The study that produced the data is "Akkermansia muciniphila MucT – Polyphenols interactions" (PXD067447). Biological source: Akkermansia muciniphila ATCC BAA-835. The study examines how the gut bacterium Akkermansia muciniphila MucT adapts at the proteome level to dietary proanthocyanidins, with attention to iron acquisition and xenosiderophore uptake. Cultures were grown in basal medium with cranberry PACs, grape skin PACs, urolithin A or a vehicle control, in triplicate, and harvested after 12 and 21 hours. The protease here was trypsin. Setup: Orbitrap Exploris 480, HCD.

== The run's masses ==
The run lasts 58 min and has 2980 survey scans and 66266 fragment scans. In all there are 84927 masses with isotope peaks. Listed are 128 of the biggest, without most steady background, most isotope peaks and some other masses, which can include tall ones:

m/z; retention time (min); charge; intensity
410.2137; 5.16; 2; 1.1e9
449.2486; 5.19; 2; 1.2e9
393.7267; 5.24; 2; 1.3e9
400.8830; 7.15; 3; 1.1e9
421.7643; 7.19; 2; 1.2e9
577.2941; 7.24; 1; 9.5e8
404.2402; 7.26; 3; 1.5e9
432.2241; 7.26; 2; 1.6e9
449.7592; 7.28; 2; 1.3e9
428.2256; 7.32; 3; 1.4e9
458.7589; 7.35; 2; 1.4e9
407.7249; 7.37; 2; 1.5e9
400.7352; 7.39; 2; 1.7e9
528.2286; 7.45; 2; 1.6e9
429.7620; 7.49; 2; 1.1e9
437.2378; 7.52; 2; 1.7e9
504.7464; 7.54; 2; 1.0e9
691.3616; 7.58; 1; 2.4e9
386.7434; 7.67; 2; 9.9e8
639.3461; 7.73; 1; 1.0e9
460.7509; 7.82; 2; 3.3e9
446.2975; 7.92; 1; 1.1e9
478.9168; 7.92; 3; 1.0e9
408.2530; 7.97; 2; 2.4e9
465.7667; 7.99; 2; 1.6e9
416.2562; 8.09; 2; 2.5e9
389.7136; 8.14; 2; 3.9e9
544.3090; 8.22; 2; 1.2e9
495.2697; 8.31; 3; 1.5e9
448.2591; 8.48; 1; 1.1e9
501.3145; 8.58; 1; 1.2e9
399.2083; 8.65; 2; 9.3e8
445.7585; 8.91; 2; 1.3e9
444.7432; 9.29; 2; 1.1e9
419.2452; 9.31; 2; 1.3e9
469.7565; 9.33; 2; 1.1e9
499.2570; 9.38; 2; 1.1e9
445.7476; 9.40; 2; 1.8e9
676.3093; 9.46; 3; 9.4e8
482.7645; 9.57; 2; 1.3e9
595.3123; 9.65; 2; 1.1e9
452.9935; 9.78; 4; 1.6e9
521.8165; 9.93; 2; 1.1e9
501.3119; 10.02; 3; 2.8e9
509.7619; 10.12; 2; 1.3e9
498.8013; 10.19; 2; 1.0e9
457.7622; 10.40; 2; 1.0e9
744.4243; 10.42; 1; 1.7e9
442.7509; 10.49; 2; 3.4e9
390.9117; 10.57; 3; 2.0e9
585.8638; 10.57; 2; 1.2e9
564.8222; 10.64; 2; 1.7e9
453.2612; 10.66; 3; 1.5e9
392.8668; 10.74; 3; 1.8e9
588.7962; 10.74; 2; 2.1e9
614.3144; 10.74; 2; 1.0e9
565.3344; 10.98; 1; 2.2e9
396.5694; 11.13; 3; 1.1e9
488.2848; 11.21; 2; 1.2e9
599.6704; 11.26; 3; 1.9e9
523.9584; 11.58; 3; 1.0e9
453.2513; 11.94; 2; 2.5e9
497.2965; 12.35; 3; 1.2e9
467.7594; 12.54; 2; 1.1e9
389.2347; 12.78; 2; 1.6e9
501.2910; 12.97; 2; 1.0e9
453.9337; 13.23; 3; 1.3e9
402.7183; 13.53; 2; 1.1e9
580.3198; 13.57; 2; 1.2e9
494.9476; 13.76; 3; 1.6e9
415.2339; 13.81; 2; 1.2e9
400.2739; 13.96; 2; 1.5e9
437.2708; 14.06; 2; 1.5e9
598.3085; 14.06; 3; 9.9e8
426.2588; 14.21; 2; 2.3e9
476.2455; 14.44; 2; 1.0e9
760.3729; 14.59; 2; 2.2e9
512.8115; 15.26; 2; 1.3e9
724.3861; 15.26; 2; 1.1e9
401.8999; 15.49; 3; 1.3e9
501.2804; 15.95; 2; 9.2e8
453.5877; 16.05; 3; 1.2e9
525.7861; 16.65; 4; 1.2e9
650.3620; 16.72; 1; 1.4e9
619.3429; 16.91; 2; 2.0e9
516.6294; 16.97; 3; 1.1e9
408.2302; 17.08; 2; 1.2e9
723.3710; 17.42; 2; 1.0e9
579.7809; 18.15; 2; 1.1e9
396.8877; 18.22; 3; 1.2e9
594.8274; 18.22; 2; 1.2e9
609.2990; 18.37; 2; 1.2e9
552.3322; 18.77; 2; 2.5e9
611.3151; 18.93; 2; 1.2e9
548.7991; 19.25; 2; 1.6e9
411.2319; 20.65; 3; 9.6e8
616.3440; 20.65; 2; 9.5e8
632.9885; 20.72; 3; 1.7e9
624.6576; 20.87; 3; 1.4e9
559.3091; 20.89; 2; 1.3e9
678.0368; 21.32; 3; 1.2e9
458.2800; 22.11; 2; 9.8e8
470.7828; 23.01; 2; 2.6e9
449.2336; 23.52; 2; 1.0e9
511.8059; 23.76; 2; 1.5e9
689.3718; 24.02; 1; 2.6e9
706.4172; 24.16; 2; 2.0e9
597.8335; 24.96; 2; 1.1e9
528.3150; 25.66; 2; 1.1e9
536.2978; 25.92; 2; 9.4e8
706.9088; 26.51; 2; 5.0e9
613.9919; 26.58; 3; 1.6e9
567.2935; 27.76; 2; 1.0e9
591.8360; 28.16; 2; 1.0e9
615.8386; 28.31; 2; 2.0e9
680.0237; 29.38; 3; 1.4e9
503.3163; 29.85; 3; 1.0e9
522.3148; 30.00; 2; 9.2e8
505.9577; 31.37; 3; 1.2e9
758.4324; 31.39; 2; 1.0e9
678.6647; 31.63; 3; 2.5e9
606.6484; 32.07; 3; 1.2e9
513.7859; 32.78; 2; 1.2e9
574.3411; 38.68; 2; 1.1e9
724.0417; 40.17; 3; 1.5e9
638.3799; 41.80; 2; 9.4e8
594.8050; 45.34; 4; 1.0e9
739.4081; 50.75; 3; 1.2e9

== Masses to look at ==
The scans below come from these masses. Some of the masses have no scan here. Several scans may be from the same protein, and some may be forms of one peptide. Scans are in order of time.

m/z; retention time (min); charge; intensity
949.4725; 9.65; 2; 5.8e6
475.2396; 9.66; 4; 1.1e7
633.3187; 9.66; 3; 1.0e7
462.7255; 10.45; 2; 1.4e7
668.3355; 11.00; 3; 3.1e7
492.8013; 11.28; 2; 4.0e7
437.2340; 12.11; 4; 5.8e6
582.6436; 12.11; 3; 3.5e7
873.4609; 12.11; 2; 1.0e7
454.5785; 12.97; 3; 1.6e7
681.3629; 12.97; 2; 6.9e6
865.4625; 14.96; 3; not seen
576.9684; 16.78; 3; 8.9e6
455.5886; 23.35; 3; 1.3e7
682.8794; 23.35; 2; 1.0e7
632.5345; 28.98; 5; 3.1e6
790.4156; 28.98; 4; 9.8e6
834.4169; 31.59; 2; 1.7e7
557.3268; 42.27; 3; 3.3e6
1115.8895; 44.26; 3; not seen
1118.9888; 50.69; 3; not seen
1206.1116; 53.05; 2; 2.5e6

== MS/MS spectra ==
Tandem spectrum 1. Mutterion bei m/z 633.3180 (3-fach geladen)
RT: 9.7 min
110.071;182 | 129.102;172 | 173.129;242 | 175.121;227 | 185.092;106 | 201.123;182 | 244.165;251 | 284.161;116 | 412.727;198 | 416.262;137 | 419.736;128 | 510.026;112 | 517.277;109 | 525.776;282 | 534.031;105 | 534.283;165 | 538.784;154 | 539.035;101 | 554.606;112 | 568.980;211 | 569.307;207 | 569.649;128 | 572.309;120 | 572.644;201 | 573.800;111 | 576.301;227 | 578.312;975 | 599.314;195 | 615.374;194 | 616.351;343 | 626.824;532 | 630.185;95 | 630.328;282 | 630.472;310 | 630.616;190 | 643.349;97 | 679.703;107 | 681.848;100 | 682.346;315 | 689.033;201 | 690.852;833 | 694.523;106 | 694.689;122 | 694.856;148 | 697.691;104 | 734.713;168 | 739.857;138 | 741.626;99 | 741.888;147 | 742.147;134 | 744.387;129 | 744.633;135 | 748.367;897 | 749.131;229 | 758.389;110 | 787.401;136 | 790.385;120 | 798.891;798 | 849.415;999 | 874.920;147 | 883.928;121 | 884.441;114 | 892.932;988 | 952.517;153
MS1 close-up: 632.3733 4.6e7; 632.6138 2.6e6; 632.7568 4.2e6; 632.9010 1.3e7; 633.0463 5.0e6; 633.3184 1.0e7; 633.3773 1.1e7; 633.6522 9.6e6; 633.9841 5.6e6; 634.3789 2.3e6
Possible peptides:
- LSTTDQTTPEHRDQIR (0.99)
Ions assigned:
* 110.071 = Imm-H
* 173.129 = a2
* 175.121 = y1
* 201.123 = b2
* 284.161 = b3-H2O
* 412.727 = y6++
* 416.262 = y3
* 525.776 = y8++
* 576.301 = y9++
* 626.824 = y10++
* 681.848 = y11-H2O++
* 682.346 = y11-NH3++
* 690.852 = y11++
* 739.857 = y12-NH3++
* 748.367 = y12++
* 790.385 = y13-NH3++
* 798.891 = y13++
* 849.415 = y14++
* 883.928 = y15-H2O++
* 892.932 = y15++

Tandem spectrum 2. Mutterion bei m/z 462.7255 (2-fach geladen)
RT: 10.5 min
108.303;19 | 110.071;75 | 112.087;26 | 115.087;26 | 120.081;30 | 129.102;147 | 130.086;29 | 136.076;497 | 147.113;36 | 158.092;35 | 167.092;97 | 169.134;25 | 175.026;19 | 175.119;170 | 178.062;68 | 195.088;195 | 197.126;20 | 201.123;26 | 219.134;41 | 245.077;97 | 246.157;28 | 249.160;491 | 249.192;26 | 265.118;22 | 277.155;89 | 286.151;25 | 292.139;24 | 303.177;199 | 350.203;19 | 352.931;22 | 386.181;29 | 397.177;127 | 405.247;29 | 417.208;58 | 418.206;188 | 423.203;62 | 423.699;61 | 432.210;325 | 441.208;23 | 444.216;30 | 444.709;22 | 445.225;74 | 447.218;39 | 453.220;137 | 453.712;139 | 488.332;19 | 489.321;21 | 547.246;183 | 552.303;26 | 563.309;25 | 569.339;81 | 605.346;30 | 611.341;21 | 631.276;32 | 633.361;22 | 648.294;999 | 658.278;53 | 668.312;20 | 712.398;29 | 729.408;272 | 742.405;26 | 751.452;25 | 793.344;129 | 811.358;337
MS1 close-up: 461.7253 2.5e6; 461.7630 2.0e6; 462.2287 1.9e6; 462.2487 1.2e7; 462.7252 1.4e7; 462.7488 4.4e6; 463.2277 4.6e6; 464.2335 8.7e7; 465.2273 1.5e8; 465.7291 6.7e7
Possible peptides:
- LYTEDGAR (0.99)
Ions assigned:
* 112.087 = Imm-R-NH3
* 136.076 = Imm-Y
* 158.092 = y1-NH3
* 175.119 = y1
* 245.077 = internal ED
* 246.157 = y2
* 249.160 = a2
* 265.118 = internal YT
* 277.155 = b2
* 286.151 = y3-NH3
* 303.177 = y3
* 350.203 = a3
* 397.177 = y7-H2O++
* 418.206 = y4
* 547.246 = y5
* 648.294 = y6
* 793.344 = y7-H2O
* 811.358 = y7

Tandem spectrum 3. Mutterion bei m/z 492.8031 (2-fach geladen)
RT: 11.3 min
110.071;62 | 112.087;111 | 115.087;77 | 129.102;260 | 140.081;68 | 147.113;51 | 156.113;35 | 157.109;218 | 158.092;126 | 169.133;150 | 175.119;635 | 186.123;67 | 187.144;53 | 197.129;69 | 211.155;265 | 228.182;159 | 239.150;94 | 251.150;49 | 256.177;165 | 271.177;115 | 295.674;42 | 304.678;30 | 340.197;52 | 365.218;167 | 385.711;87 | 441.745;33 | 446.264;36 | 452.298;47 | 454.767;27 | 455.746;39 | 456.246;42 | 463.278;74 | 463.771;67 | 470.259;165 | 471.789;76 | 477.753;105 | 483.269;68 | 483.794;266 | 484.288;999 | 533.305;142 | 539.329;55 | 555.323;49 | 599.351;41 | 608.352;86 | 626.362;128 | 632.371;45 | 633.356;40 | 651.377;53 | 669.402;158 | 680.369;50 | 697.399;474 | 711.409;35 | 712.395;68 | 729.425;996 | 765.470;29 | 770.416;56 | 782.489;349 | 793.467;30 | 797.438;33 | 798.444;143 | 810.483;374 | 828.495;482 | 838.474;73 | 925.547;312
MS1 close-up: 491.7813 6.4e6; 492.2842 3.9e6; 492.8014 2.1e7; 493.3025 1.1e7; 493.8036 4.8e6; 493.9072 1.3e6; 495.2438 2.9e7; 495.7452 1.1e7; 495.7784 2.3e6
Possible peptides:
- RVPVSSALR (0.99)
Ions assigned:
* 112.087 = Imm-R-NH3
* 157.109 = y1-H2O
* 158.092 = y1-NH3
* 169.133 = internal VP-CO
* 175.119 = y1
* 197.129 = internal VP
* 228.182 = a2
* 239.150 = b2-NH3
* 256.177 = b2
* 271.177 = y2-NH3
* 304.678 = b6-H2O++
* 340.197 = b7-H2O++
* 365.218 = y7++
* 452.298 = b4
* 483.794 = prec-H2O++
* 484.288 = prec-NH3++
* 533.305 = y5
* 539.329 = b5
* 608.352 = b6-H2O
* 626.362 = b6
* 632.371 = y6
* 669.402 = a7
* 680.369 = b7-NH3
* 697.399 = b7
* 711.409 = y7-H2O
* 712.395 = y7-NH3
* 729.425 = y7
* 782.489 = a8
* 810.483 = b8
* 828.495 = y8

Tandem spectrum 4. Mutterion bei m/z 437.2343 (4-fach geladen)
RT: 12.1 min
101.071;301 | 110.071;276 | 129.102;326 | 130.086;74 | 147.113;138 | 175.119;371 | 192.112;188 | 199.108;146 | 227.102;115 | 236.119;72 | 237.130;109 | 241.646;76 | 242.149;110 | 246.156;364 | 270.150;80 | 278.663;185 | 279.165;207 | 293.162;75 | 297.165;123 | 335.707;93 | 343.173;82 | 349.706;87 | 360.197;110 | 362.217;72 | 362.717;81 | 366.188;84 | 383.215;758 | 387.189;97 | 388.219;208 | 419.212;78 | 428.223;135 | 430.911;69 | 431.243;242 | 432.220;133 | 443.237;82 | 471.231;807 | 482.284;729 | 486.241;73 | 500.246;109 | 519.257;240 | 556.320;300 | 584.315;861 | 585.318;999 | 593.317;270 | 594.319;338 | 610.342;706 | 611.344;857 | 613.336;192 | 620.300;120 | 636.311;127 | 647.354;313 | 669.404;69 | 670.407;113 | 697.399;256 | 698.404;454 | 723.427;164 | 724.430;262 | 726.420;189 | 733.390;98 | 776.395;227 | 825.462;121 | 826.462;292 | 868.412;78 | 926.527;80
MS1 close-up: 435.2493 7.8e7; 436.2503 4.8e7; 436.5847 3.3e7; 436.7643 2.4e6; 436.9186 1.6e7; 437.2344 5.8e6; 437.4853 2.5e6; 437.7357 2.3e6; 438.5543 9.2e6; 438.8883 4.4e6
Possible peptides:
- QQREETLKLTSGEAR (0.99)
Ions assigned:
* 101.071 = a1
* 175.119 = y1
* 246.156 = y2
* 431.243 = y8++
* 432.220 = y4
* 519.257 = y5
* 594.319 = y11-NH3++
* 620.300 = y6
* 733.390 = y7
* 868.412 = b7-NH3

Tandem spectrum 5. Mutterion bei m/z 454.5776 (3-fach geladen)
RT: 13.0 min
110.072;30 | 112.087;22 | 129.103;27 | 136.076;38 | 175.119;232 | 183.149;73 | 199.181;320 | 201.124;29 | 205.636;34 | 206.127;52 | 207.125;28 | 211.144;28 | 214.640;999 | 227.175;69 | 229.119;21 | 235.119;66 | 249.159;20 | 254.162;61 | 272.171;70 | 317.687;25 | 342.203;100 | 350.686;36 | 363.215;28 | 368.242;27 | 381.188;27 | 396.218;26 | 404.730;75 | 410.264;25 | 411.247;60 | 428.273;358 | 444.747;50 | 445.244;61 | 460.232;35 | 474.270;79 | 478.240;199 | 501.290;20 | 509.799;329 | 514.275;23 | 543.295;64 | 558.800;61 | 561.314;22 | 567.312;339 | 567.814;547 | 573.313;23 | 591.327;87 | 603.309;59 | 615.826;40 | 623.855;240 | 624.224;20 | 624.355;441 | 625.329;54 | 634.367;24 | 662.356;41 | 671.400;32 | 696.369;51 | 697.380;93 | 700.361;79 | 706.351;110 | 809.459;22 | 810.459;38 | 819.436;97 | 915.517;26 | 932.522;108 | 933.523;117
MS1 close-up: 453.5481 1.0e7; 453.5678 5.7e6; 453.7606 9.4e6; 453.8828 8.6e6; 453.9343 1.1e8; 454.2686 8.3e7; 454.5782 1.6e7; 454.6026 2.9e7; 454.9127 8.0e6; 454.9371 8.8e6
Possible peptides:
- LYRQTPEGIER (0.90)
Ions assigned:
* 112.087 = Imm-R-NH3
* 136.076 = Imm-Y
* 175.119 = y1
* 249.159 = a2
* 350.686 = y6++
* 474.270 = y4
* 543.295 = y9++
* 561.314 = b4
* 603.309 = y5
* 634.367 = a5
* 662.356 = b5
* 700.361 = y6

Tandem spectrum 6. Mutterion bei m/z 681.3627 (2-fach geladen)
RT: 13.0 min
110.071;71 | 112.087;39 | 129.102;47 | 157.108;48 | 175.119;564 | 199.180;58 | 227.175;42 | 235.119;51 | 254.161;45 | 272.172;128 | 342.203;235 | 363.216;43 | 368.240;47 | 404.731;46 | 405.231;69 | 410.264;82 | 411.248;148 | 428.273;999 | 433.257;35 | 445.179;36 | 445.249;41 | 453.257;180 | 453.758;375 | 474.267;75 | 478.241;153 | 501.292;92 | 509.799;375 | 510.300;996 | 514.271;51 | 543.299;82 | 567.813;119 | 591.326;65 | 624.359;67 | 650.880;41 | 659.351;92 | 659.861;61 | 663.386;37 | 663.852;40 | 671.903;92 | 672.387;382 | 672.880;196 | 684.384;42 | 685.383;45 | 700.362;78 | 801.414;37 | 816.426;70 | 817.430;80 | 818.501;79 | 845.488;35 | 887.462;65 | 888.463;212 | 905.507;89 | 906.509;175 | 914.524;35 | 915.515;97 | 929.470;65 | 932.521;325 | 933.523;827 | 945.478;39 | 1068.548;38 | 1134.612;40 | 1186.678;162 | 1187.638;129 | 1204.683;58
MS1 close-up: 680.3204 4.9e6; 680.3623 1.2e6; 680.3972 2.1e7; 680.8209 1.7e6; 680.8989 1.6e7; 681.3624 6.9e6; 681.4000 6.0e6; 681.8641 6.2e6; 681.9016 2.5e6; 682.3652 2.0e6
The same neutral mass as scan 5, in a different charge state and at about the same time. Shared peaks include that scan's y1, y4 and y6.
Possible peptides:
- LYRQTPEGIER (0.90)
Ions assigned:
* 112.087 = Imm-R-NH3
* 157.108 = y1-H2O
* 175.119 = y1
* 433.257 = b3
* 474.267 = y4
* 700.362 = y6
* 801.414 = y7
* 888.463 = b7
* 929.470 = y8
* 945.478 = b8
* 1068.548 = y9-NH3
Probable second peptide in the scan: ILDLPHKDPRR [z=2] - b2 227.175, b3 342.203, y3 428.273, y4 543.299, y7 905.507, b8 932.521

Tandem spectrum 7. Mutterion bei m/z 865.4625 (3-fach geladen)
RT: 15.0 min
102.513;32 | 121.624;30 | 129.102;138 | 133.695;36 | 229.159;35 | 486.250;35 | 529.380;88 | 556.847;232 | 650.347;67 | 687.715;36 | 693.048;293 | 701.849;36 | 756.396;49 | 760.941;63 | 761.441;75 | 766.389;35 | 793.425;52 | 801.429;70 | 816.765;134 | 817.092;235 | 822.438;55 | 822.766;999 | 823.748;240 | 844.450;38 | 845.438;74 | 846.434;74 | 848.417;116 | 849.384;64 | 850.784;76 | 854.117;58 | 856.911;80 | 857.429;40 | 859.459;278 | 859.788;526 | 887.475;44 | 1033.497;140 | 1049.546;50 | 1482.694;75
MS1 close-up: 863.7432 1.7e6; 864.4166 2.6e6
Possible peptides:
- LSTTDQTTPEHRDQIRADIIRK (0.60)
Ions assigned:
* 129.102 = y1-H2O
* 529.380 = y4
* 556.847 = y9++
* 760.941 = y12++
* 761.441 = y12++ iso1
* 859.459 = prec-H2O+++
* 859.788 = prec-NH3+++
* 1033.497 = b18++

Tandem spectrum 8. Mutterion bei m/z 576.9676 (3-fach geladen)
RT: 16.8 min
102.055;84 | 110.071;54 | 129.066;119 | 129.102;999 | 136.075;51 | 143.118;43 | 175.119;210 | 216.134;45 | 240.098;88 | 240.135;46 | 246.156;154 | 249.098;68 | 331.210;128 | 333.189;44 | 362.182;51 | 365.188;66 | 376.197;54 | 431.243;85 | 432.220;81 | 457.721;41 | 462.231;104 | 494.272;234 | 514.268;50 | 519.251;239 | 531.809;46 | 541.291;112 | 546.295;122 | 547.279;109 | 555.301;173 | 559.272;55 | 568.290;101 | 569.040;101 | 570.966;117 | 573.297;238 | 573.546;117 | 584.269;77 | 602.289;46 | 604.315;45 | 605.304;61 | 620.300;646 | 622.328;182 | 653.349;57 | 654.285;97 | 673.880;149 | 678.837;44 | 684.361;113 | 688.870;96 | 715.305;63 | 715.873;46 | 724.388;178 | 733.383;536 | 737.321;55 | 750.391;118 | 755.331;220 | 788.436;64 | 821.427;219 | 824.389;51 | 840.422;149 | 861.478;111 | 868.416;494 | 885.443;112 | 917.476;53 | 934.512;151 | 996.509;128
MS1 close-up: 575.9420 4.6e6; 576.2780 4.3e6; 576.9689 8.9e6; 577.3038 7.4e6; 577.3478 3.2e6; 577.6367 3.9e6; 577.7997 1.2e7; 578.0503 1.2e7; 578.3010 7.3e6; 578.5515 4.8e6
Relative to scan 4, the neutral mass is about 17.03 Da lighter. Recurring here: that scan's y1, y2, y4, y5, y6, y7 and y8++.
Possible peptides:
- [-17.0265]-QQREETLKLTSGEAR (0.99)
Ions assigned:
* 102.055 = Imm-E
* 175.119 = y1
* 240.098 = b2
* 246.156 = y2
* 431.243 = y8++
* 432.220 = y4
* 519.251 = y5
* 546.295 = b9-H2O++
* 555.301 = b9++
* 570.966 = prec-H2O+++
* 602.289 = y6-H2O
* 620.300 = y6
* 654.285 = b5
* 733.383 = y7
* 737.321 = b6-H2O
* 755.331 = b6
* 840.422 = a7
* 861.478 = y8
* 868.416 = b7
* 996.509 = b8
Probable second peptide in the scan: EQSKEMKAANEKLAQQYGVR [z=4] - y3 331.210, y4 494.272, y5 622.328, y6 750.391, y7 821.427, y8 934.512

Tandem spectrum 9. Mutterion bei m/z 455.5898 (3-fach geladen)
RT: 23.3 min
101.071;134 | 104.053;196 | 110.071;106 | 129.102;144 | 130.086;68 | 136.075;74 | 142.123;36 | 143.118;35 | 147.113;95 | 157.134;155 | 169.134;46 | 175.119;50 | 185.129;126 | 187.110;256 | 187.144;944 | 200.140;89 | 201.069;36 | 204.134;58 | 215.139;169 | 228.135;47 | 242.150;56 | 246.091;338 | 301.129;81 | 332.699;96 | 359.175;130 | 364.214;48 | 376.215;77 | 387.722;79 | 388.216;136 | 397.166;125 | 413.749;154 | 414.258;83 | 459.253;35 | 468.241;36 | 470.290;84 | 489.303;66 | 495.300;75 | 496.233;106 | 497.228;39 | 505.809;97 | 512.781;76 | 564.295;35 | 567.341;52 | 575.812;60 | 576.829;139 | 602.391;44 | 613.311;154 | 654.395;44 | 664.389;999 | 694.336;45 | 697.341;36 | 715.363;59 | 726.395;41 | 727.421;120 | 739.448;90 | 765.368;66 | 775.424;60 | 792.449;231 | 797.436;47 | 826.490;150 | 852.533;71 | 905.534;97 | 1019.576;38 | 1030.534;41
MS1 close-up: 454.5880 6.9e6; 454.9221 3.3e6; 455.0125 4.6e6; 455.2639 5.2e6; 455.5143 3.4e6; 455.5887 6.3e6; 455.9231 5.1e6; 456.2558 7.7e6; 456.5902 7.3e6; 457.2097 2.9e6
Possible peptides:
- TIMNIQPAHLAR (0.99)
Ions assigned:
* 101.071 = Imm-Q
* 104.053 = Imm-M
* 110.071 = Imm-H
* 157.134 = internal LA-CO
* 175.119 = y1
* 185.129 = internal LA
* 187.144 = a2
* 200.140 = internal NI-CO
* 215.139 = b2
* 228.135 = internal NI
* 242.150 = internal IQ
* 246.091 = internal MN
* 332.699 = y6++
* 359.175 = internal IMN
* 388.216 = y7-NH3++
* 567.341 = y5
* 575.812 = y10++
* 664.389 = y6
* 775.424 = y7-NH3
* 792.449 = y7
* 905.534 = y8
* 1019.576 = y9
Probable second peptide in the scan: MQHVPTIAIVGRPNVGK [z=4] - y1 147.113, y2 204.134, b3 397.166, b4 496.233, b6 694.336, y7 727.421, y8 826.490

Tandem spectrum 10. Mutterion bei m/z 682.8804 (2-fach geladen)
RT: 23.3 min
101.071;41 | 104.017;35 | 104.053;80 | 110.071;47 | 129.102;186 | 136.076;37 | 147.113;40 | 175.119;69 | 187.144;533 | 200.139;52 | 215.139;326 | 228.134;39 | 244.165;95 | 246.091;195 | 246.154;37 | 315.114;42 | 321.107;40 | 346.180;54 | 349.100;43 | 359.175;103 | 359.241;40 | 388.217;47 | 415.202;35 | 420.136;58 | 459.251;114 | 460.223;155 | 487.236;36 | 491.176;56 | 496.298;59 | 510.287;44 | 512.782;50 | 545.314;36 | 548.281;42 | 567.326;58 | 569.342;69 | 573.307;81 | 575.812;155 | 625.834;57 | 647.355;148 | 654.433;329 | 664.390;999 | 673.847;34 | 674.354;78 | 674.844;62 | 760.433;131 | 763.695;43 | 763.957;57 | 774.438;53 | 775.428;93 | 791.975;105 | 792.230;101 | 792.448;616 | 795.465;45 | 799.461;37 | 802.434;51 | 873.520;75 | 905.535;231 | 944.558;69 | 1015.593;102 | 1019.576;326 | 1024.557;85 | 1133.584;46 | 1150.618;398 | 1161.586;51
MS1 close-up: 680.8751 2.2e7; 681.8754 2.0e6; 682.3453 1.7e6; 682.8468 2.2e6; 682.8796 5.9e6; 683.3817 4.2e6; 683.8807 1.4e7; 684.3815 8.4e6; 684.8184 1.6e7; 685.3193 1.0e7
Same neutral mass as scan 9, at another charge and at about the same time. The peaks in common include scan 9's b2, y1, y6, y7, y8, y9 and y10++.
Possible peptides:
- TIMNIQPAHLAR (0.99)
Ions assigned:
* 101.071 = Imm-Q
* 104.053 = Imm-M
* 110.071 = Imm-H
* 175.119 = y1
* 187.144 = a2
* 200.139 = internal NI-CO
* 215.139 = b2
* 228.134 = internal NI
* 246.091 = internal MN
* 246.154 = y2
* 346.180 = b3
* 359.175 = internal IMN
* 359.241 = y3
* 388.217 = y7-NH3++
* 460.223 = b4
* 487.236 = internal MNIQ
* 496.298 = y4
* 510.287 = y9++
* 545.314 = a5
* 573.307 = b5
* 575.812 = y10++
* 664.390 = y6
* 775.428 = y7-NH3
* 792.448 = y7
* 905.535 = y8
* 1019.576 = y9
* 1133.584 = y10-NH3
* 1150.618 = y10

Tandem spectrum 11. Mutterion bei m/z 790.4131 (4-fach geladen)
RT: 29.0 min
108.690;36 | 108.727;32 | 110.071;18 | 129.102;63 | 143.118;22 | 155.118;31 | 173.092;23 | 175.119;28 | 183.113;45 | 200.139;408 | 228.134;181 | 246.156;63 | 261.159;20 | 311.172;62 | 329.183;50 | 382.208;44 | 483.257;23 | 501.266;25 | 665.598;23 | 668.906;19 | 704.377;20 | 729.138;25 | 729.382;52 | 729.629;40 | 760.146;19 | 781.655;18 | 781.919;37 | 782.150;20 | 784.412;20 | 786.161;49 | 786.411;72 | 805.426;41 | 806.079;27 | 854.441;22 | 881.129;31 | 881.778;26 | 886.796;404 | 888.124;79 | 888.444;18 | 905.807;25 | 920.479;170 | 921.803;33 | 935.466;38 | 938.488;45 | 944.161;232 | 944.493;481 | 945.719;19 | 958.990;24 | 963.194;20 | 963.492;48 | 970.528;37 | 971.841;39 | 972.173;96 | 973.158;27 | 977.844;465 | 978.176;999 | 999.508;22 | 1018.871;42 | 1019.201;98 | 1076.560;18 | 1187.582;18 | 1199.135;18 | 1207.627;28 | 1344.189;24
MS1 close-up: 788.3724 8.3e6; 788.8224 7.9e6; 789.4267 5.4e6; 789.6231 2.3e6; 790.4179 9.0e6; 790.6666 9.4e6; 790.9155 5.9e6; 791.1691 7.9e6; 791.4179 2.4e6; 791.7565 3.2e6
Possible peptides:
- NLTATPFPGWATRQQREETLKLTSGEAR (0.90)
Ions assigned:
* 173.092 = internal TA
* 175.119 = y1
* 200.139 = a2
* 228.134 = b2
* 246.156 = y2
* 311.172 = b3-H2O
* 329.183 = b3
* 382.208 = b4-H2O
* 483.257 = b5-H2O
* 501.266 = b5
* 786.161 = prec-NH3++++
* 786.411 = prec-NH3++++ iso1
* 805.426 = y21+++
* 854.441 = y22+++
* 886.796 = y23+++
* 920.479 = y24+++
* 944.161 = y25+++
* 944.493 = y25+++ iso1
* 971.841 = b26+++
* 972.173 = b26+++ iso1
* 977.844 = y26+++
* 978.176 = y26+++ iso1
* 1207.627 = y21++

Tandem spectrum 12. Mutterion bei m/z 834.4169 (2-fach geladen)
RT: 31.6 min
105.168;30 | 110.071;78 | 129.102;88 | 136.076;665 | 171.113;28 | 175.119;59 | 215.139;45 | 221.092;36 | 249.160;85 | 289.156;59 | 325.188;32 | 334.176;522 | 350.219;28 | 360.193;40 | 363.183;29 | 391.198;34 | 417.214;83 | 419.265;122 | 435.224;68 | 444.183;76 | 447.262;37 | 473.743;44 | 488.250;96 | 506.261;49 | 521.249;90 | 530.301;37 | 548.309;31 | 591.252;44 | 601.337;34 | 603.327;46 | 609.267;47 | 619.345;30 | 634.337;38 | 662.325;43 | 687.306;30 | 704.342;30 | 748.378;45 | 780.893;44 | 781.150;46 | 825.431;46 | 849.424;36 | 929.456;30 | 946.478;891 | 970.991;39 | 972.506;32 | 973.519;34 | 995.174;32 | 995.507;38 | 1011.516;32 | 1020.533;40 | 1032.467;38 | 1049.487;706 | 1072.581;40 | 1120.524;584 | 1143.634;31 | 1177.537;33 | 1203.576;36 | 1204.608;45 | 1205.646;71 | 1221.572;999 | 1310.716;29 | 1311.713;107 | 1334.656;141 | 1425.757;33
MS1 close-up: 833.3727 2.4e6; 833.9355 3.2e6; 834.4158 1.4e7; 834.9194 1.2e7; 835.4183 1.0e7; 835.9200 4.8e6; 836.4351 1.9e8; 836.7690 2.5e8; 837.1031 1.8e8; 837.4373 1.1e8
Possible peptides:
- LGYITACPTNLGTGMR (0.75)
- LGYLTACPTNLGTGMR (0.20)
Mass alone cannot separate the I and L versions.
Ions assigned for the leading candidate:
* 136.076 = Imm-Y
* 171.113 = b2
* 175.119 = y1
* 215.139 = internal IT
* 221.092 = internal GY
* 334.176 = b3
* 363.183 = y3
* 419.265 = a4
* 435.224 = internal GYIT
* 447.262 = b4
* 473.743 = y9++
* 521.249 = y5
* 530.301 = b5-H2O
* 548.309 = b5
* 601.337 = b6-H2O
* 619.345 = b6
* 634.337 = y6
* 704.342 = b7-H2O
* 748.378 = y7
* 849.424 = y8
* 929.456 = y9-NH3
* 946.478 = y9
* 1032.467 = y10-NH3
* 1049.487 = y10
* 1120.524 = y11
* 1204.608 = b12
* 1221.572 = y12
* 1334.656 = y13

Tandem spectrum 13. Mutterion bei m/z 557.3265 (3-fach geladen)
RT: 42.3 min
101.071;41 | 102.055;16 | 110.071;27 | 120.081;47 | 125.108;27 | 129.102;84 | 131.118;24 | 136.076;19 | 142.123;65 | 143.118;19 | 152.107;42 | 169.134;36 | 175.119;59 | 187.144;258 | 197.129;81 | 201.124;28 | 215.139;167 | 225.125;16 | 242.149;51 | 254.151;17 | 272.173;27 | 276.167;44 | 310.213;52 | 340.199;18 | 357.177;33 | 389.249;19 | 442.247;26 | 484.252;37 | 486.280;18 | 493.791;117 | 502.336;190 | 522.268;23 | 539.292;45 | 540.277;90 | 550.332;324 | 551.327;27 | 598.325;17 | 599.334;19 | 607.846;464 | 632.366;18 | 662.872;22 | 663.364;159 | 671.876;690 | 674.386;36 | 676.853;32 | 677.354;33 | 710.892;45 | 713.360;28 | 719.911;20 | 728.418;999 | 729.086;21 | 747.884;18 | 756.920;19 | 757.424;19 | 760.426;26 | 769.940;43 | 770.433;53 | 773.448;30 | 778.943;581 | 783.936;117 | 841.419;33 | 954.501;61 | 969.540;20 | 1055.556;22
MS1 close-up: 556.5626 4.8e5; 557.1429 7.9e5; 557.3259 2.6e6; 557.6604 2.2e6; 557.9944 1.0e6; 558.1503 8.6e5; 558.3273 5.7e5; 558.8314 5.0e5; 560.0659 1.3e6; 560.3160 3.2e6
Possible peptides:
- LTLQDLGRVGDLLTR (0.99)
Ions assigned:
* 101.071 = Imm-Q
* 175.119 = y1
* 187.144 = a2
* 197.129 = b2-H2O
* 215.139 = b2
* 242.149 = internal LQ
* 276.167 = y2
* 310.213 = b3-H2O
* 357.177 = internal LQD
* 389.249 = y3
* 493.791 = y9++
* 502.336 = y4
* 550.332 = y10++
* 551.327 = prec-H2O+++
* 599.334 = y11-NH3++
* 607.846 = y11++
* 662.872 = y12-H2O++
* 663.364 = y12-NH3++
* 671.876 = y12++
* 674.386 = y6
* 719.911 = y13-NH3++
* 728.418 = y13++
* 769.940 = y14-H2O++
* 770.433 = y14-NH3++
* 773.448 = y7
* 778.943 = y14++
* 969.540 = y9-NH3

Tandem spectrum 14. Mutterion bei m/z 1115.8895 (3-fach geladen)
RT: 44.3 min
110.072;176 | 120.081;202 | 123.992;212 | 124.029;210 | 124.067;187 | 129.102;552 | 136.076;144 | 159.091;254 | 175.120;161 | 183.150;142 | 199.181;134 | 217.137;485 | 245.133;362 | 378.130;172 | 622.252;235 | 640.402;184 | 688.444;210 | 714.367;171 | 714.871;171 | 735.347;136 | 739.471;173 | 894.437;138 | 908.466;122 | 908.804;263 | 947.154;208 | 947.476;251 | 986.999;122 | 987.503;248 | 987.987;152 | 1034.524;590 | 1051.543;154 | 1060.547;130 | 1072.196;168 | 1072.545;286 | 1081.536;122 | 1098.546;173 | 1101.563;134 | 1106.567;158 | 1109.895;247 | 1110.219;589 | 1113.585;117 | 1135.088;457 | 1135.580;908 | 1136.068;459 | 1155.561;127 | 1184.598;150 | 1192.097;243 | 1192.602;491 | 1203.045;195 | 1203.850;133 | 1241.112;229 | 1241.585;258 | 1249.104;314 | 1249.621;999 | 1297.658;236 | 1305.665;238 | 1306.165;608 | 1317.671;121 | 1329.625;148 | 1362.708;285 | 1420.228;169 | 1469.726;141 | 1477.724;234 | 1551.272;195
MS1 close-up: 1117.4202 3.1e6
Possible peptides:
- MLFDDLLNN[+0.9840]PAKWMVESRDEHDIVLTSR (0.40)
- MLFDDLLN[+0.9840]NPAKWMVESRDEHDIVLTSR (0.10)
The peaks do not settle the modification site.
Ions assigned for the leading candidate:
* 110.072 = Imm-H
* 120.081 = Imm-F
* 159.091 = Imm-W
* 175.120 = y1
* 217.137 = a2
* 245.133 = b2
* 622.252 = b5
* 688.444 = y6
* 714.367 = y12++
* 714.871 = y12++ iso1
* 735.347 = b6
* 986.999 = y16++
* 987.503 = y16++ iso1
* 1072.545 = b18-H2O++
* 1081.536 = b18++
* 1109.895 = prec-H2O+++
* 1110.219 = prec-NH3+++
* 1135.088 = y19++
* 1135.580 = y19++ iso1
* 1184.598 = y10
* 1192.602 = y20++
* 1241.112 = y21-NH3++
* 1249.621 = y21++
* 1297.658 = y22-NH3++
* 1306.165 = y22++
* 1329.625 = b22++
* 1362.708 = y23++
* 1420.228 = y24++
* 1477.724 = y25++
* 1551.272 = y26++

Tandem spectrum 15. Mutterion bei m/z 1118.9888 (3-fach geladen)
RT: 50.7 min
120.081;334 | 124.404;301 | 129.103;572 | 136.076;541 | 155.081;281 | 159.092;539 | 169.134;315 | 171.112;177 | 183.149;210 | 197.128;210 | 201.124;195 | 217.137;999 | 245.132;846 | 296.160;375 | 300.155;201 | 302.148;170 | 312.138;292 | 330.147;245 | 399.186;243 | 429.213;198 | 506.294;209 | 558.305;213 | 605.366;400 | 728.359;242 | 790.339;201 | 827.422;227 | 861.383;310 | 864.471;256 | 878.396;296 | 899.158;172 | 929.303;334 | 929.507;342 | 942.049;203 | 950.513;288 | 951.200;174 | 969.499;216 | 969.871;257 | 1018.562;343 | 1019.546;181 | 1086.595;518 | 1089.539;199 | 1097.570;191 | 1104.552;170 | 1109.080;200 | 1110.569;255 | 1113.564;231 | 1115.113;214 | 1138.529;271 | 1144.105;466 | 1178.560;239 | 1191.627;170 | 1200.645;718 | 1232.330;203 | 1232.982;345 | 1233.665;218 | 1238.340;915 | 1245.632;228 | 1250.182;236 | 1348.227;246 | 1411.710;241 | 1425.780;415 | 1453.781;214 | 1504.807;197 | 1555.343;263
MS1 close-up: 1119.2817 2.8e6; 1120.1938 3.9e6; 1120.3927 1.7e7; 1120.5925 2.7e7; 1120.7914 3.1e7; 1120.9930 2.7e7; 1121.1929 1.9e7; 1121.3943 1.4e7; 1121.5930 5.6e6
Possible peptides: unknown

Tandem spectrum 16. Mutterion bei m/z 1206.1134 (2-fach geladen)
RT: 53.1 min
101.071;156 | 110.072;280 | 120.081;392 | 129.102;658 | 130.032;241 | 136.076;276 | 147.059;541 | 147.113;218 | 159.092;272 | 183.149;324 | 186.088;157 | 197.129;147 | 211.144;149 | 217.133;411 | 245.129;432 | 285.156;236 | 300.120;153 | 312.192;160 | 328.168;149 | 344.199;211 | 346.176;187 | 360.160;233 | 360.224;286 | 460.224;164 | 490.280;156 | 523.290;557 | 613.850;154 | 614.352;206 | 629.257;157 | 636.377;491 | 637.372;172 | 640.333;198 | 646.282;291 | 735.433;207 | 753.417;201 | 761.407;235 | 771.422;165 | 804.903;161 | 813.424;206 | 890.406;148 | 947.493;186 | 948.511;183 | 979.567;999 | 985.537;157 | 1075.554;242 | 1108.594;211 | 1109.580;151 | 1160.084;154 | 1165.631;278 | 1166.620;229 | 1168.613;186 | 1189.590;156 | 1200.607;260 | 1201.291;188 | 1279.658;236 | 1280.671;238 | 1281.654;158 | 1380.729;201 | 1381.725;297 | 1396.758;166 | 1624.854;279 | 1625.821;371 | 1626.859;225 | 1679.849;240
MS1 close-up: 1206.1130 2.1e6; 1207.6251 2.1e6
Possible peptides: no reliable match

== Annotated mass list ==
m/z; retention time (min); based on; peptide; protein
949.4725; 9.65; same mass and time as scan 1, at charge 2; LSTTDQTTPEHRDQIR; ATP:guanido phosphotransferase (B2ULB5)
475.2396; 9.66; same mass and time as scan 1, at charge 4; LSTTDQTTPEHRDQIR; ATP:guanido phosphotransferase (B2ULB5)
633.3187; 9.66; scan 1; LSTTDQTTPEHRDQIR; ATP:guanido phosphotransferase (B2ULB5)
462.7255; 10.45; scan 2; LYTEDGAR; Magnesium transport protein CorA (B2URE4)
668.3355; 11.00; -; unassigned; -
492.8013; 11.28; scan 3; RVPVSSALR; Magnesium transport protein CorA (B2URE4)
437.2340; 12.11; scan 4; QQREETLKLTSGEAR; ATP:guanido phosphotransferase (B2ULB5)
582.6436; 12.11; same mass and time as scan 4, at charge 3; QQREETLKLTSGEAR; ATP:guanido phosphotransferase (B2ULB5)
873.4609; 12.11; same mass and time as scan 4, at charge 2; QQREETLKLTSGEAR; ATP:guanido phosphotransferase (B2ULB5)
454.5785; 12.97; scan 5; LYRQTPEGIER; Magnesium transport protein CorA (B2URE4)
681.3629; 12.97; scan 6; LYRQTPEGIER; Magnesium transport protein CorA (B2URE4)
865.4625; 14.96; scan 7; LSTTDQTTPEHRDQIRADIIRK (uncertain); ATP:guanido phosphotransferase (B2ULB5), if the peptide is right
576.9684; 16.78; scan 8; [-17.0265]-QQREETLKLTSGEAR; ATP:guanido phosphotransferase (B2ULB5)
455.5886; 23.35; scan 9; TIMNIQPAHLAR; ATP:guanido phosphotransferase (B2ULB5)
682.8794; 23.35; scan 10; TIMNIQPAHLAR; ATP:guanido phosphotransferase (B2ULB5)
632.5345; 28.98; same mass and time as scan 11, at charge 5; NLTATPFPGWATRQQREETLKLTSGEAR; ATP:guanido phosphotransferase (B2ULB5)
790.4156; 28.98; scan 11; NLTATPFPGWATRQQREETLKLTSGEAR; ATP:guanido phosphotransferase (B2ULB5)
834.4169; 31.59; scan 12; LGYITACPTNLGTGMR (I or L uncertain); ATP:guanido phosphotransferase (B2ULB5)
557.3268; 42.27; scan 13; LTLQDLGRVGDLLTR; Magnesium transport protein CorA (B2URE4)
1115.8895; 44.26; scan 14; MLFDDLLNN[+0.9840]PAKWMVESRDEHDIVLTSR (only a guess); ATP:guanido phosphotransferase (B2ULB5), if the peptide is right
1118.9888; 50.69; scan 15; unassigned; -
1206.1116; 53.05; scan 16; unassigned; -

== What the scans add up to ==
- Scans 1, 4, 8, 9, 10, 11 and 12: 5 peptides of ATP:guanido phosphotransferase (Amuc_0058, B2ULB5). These scans cover residues 34-61, 159-174 and 313-340 of its 351 residues. Scans 7 and 14 may belong here too.
- Scans 2, 3, 5, 6 and 13: 4 peptides of Magnesium transport protein CorA (Amuc_1204, B2URE4). These scans cover residues 4-14, 67-74 and 175-198 of its 330 residues.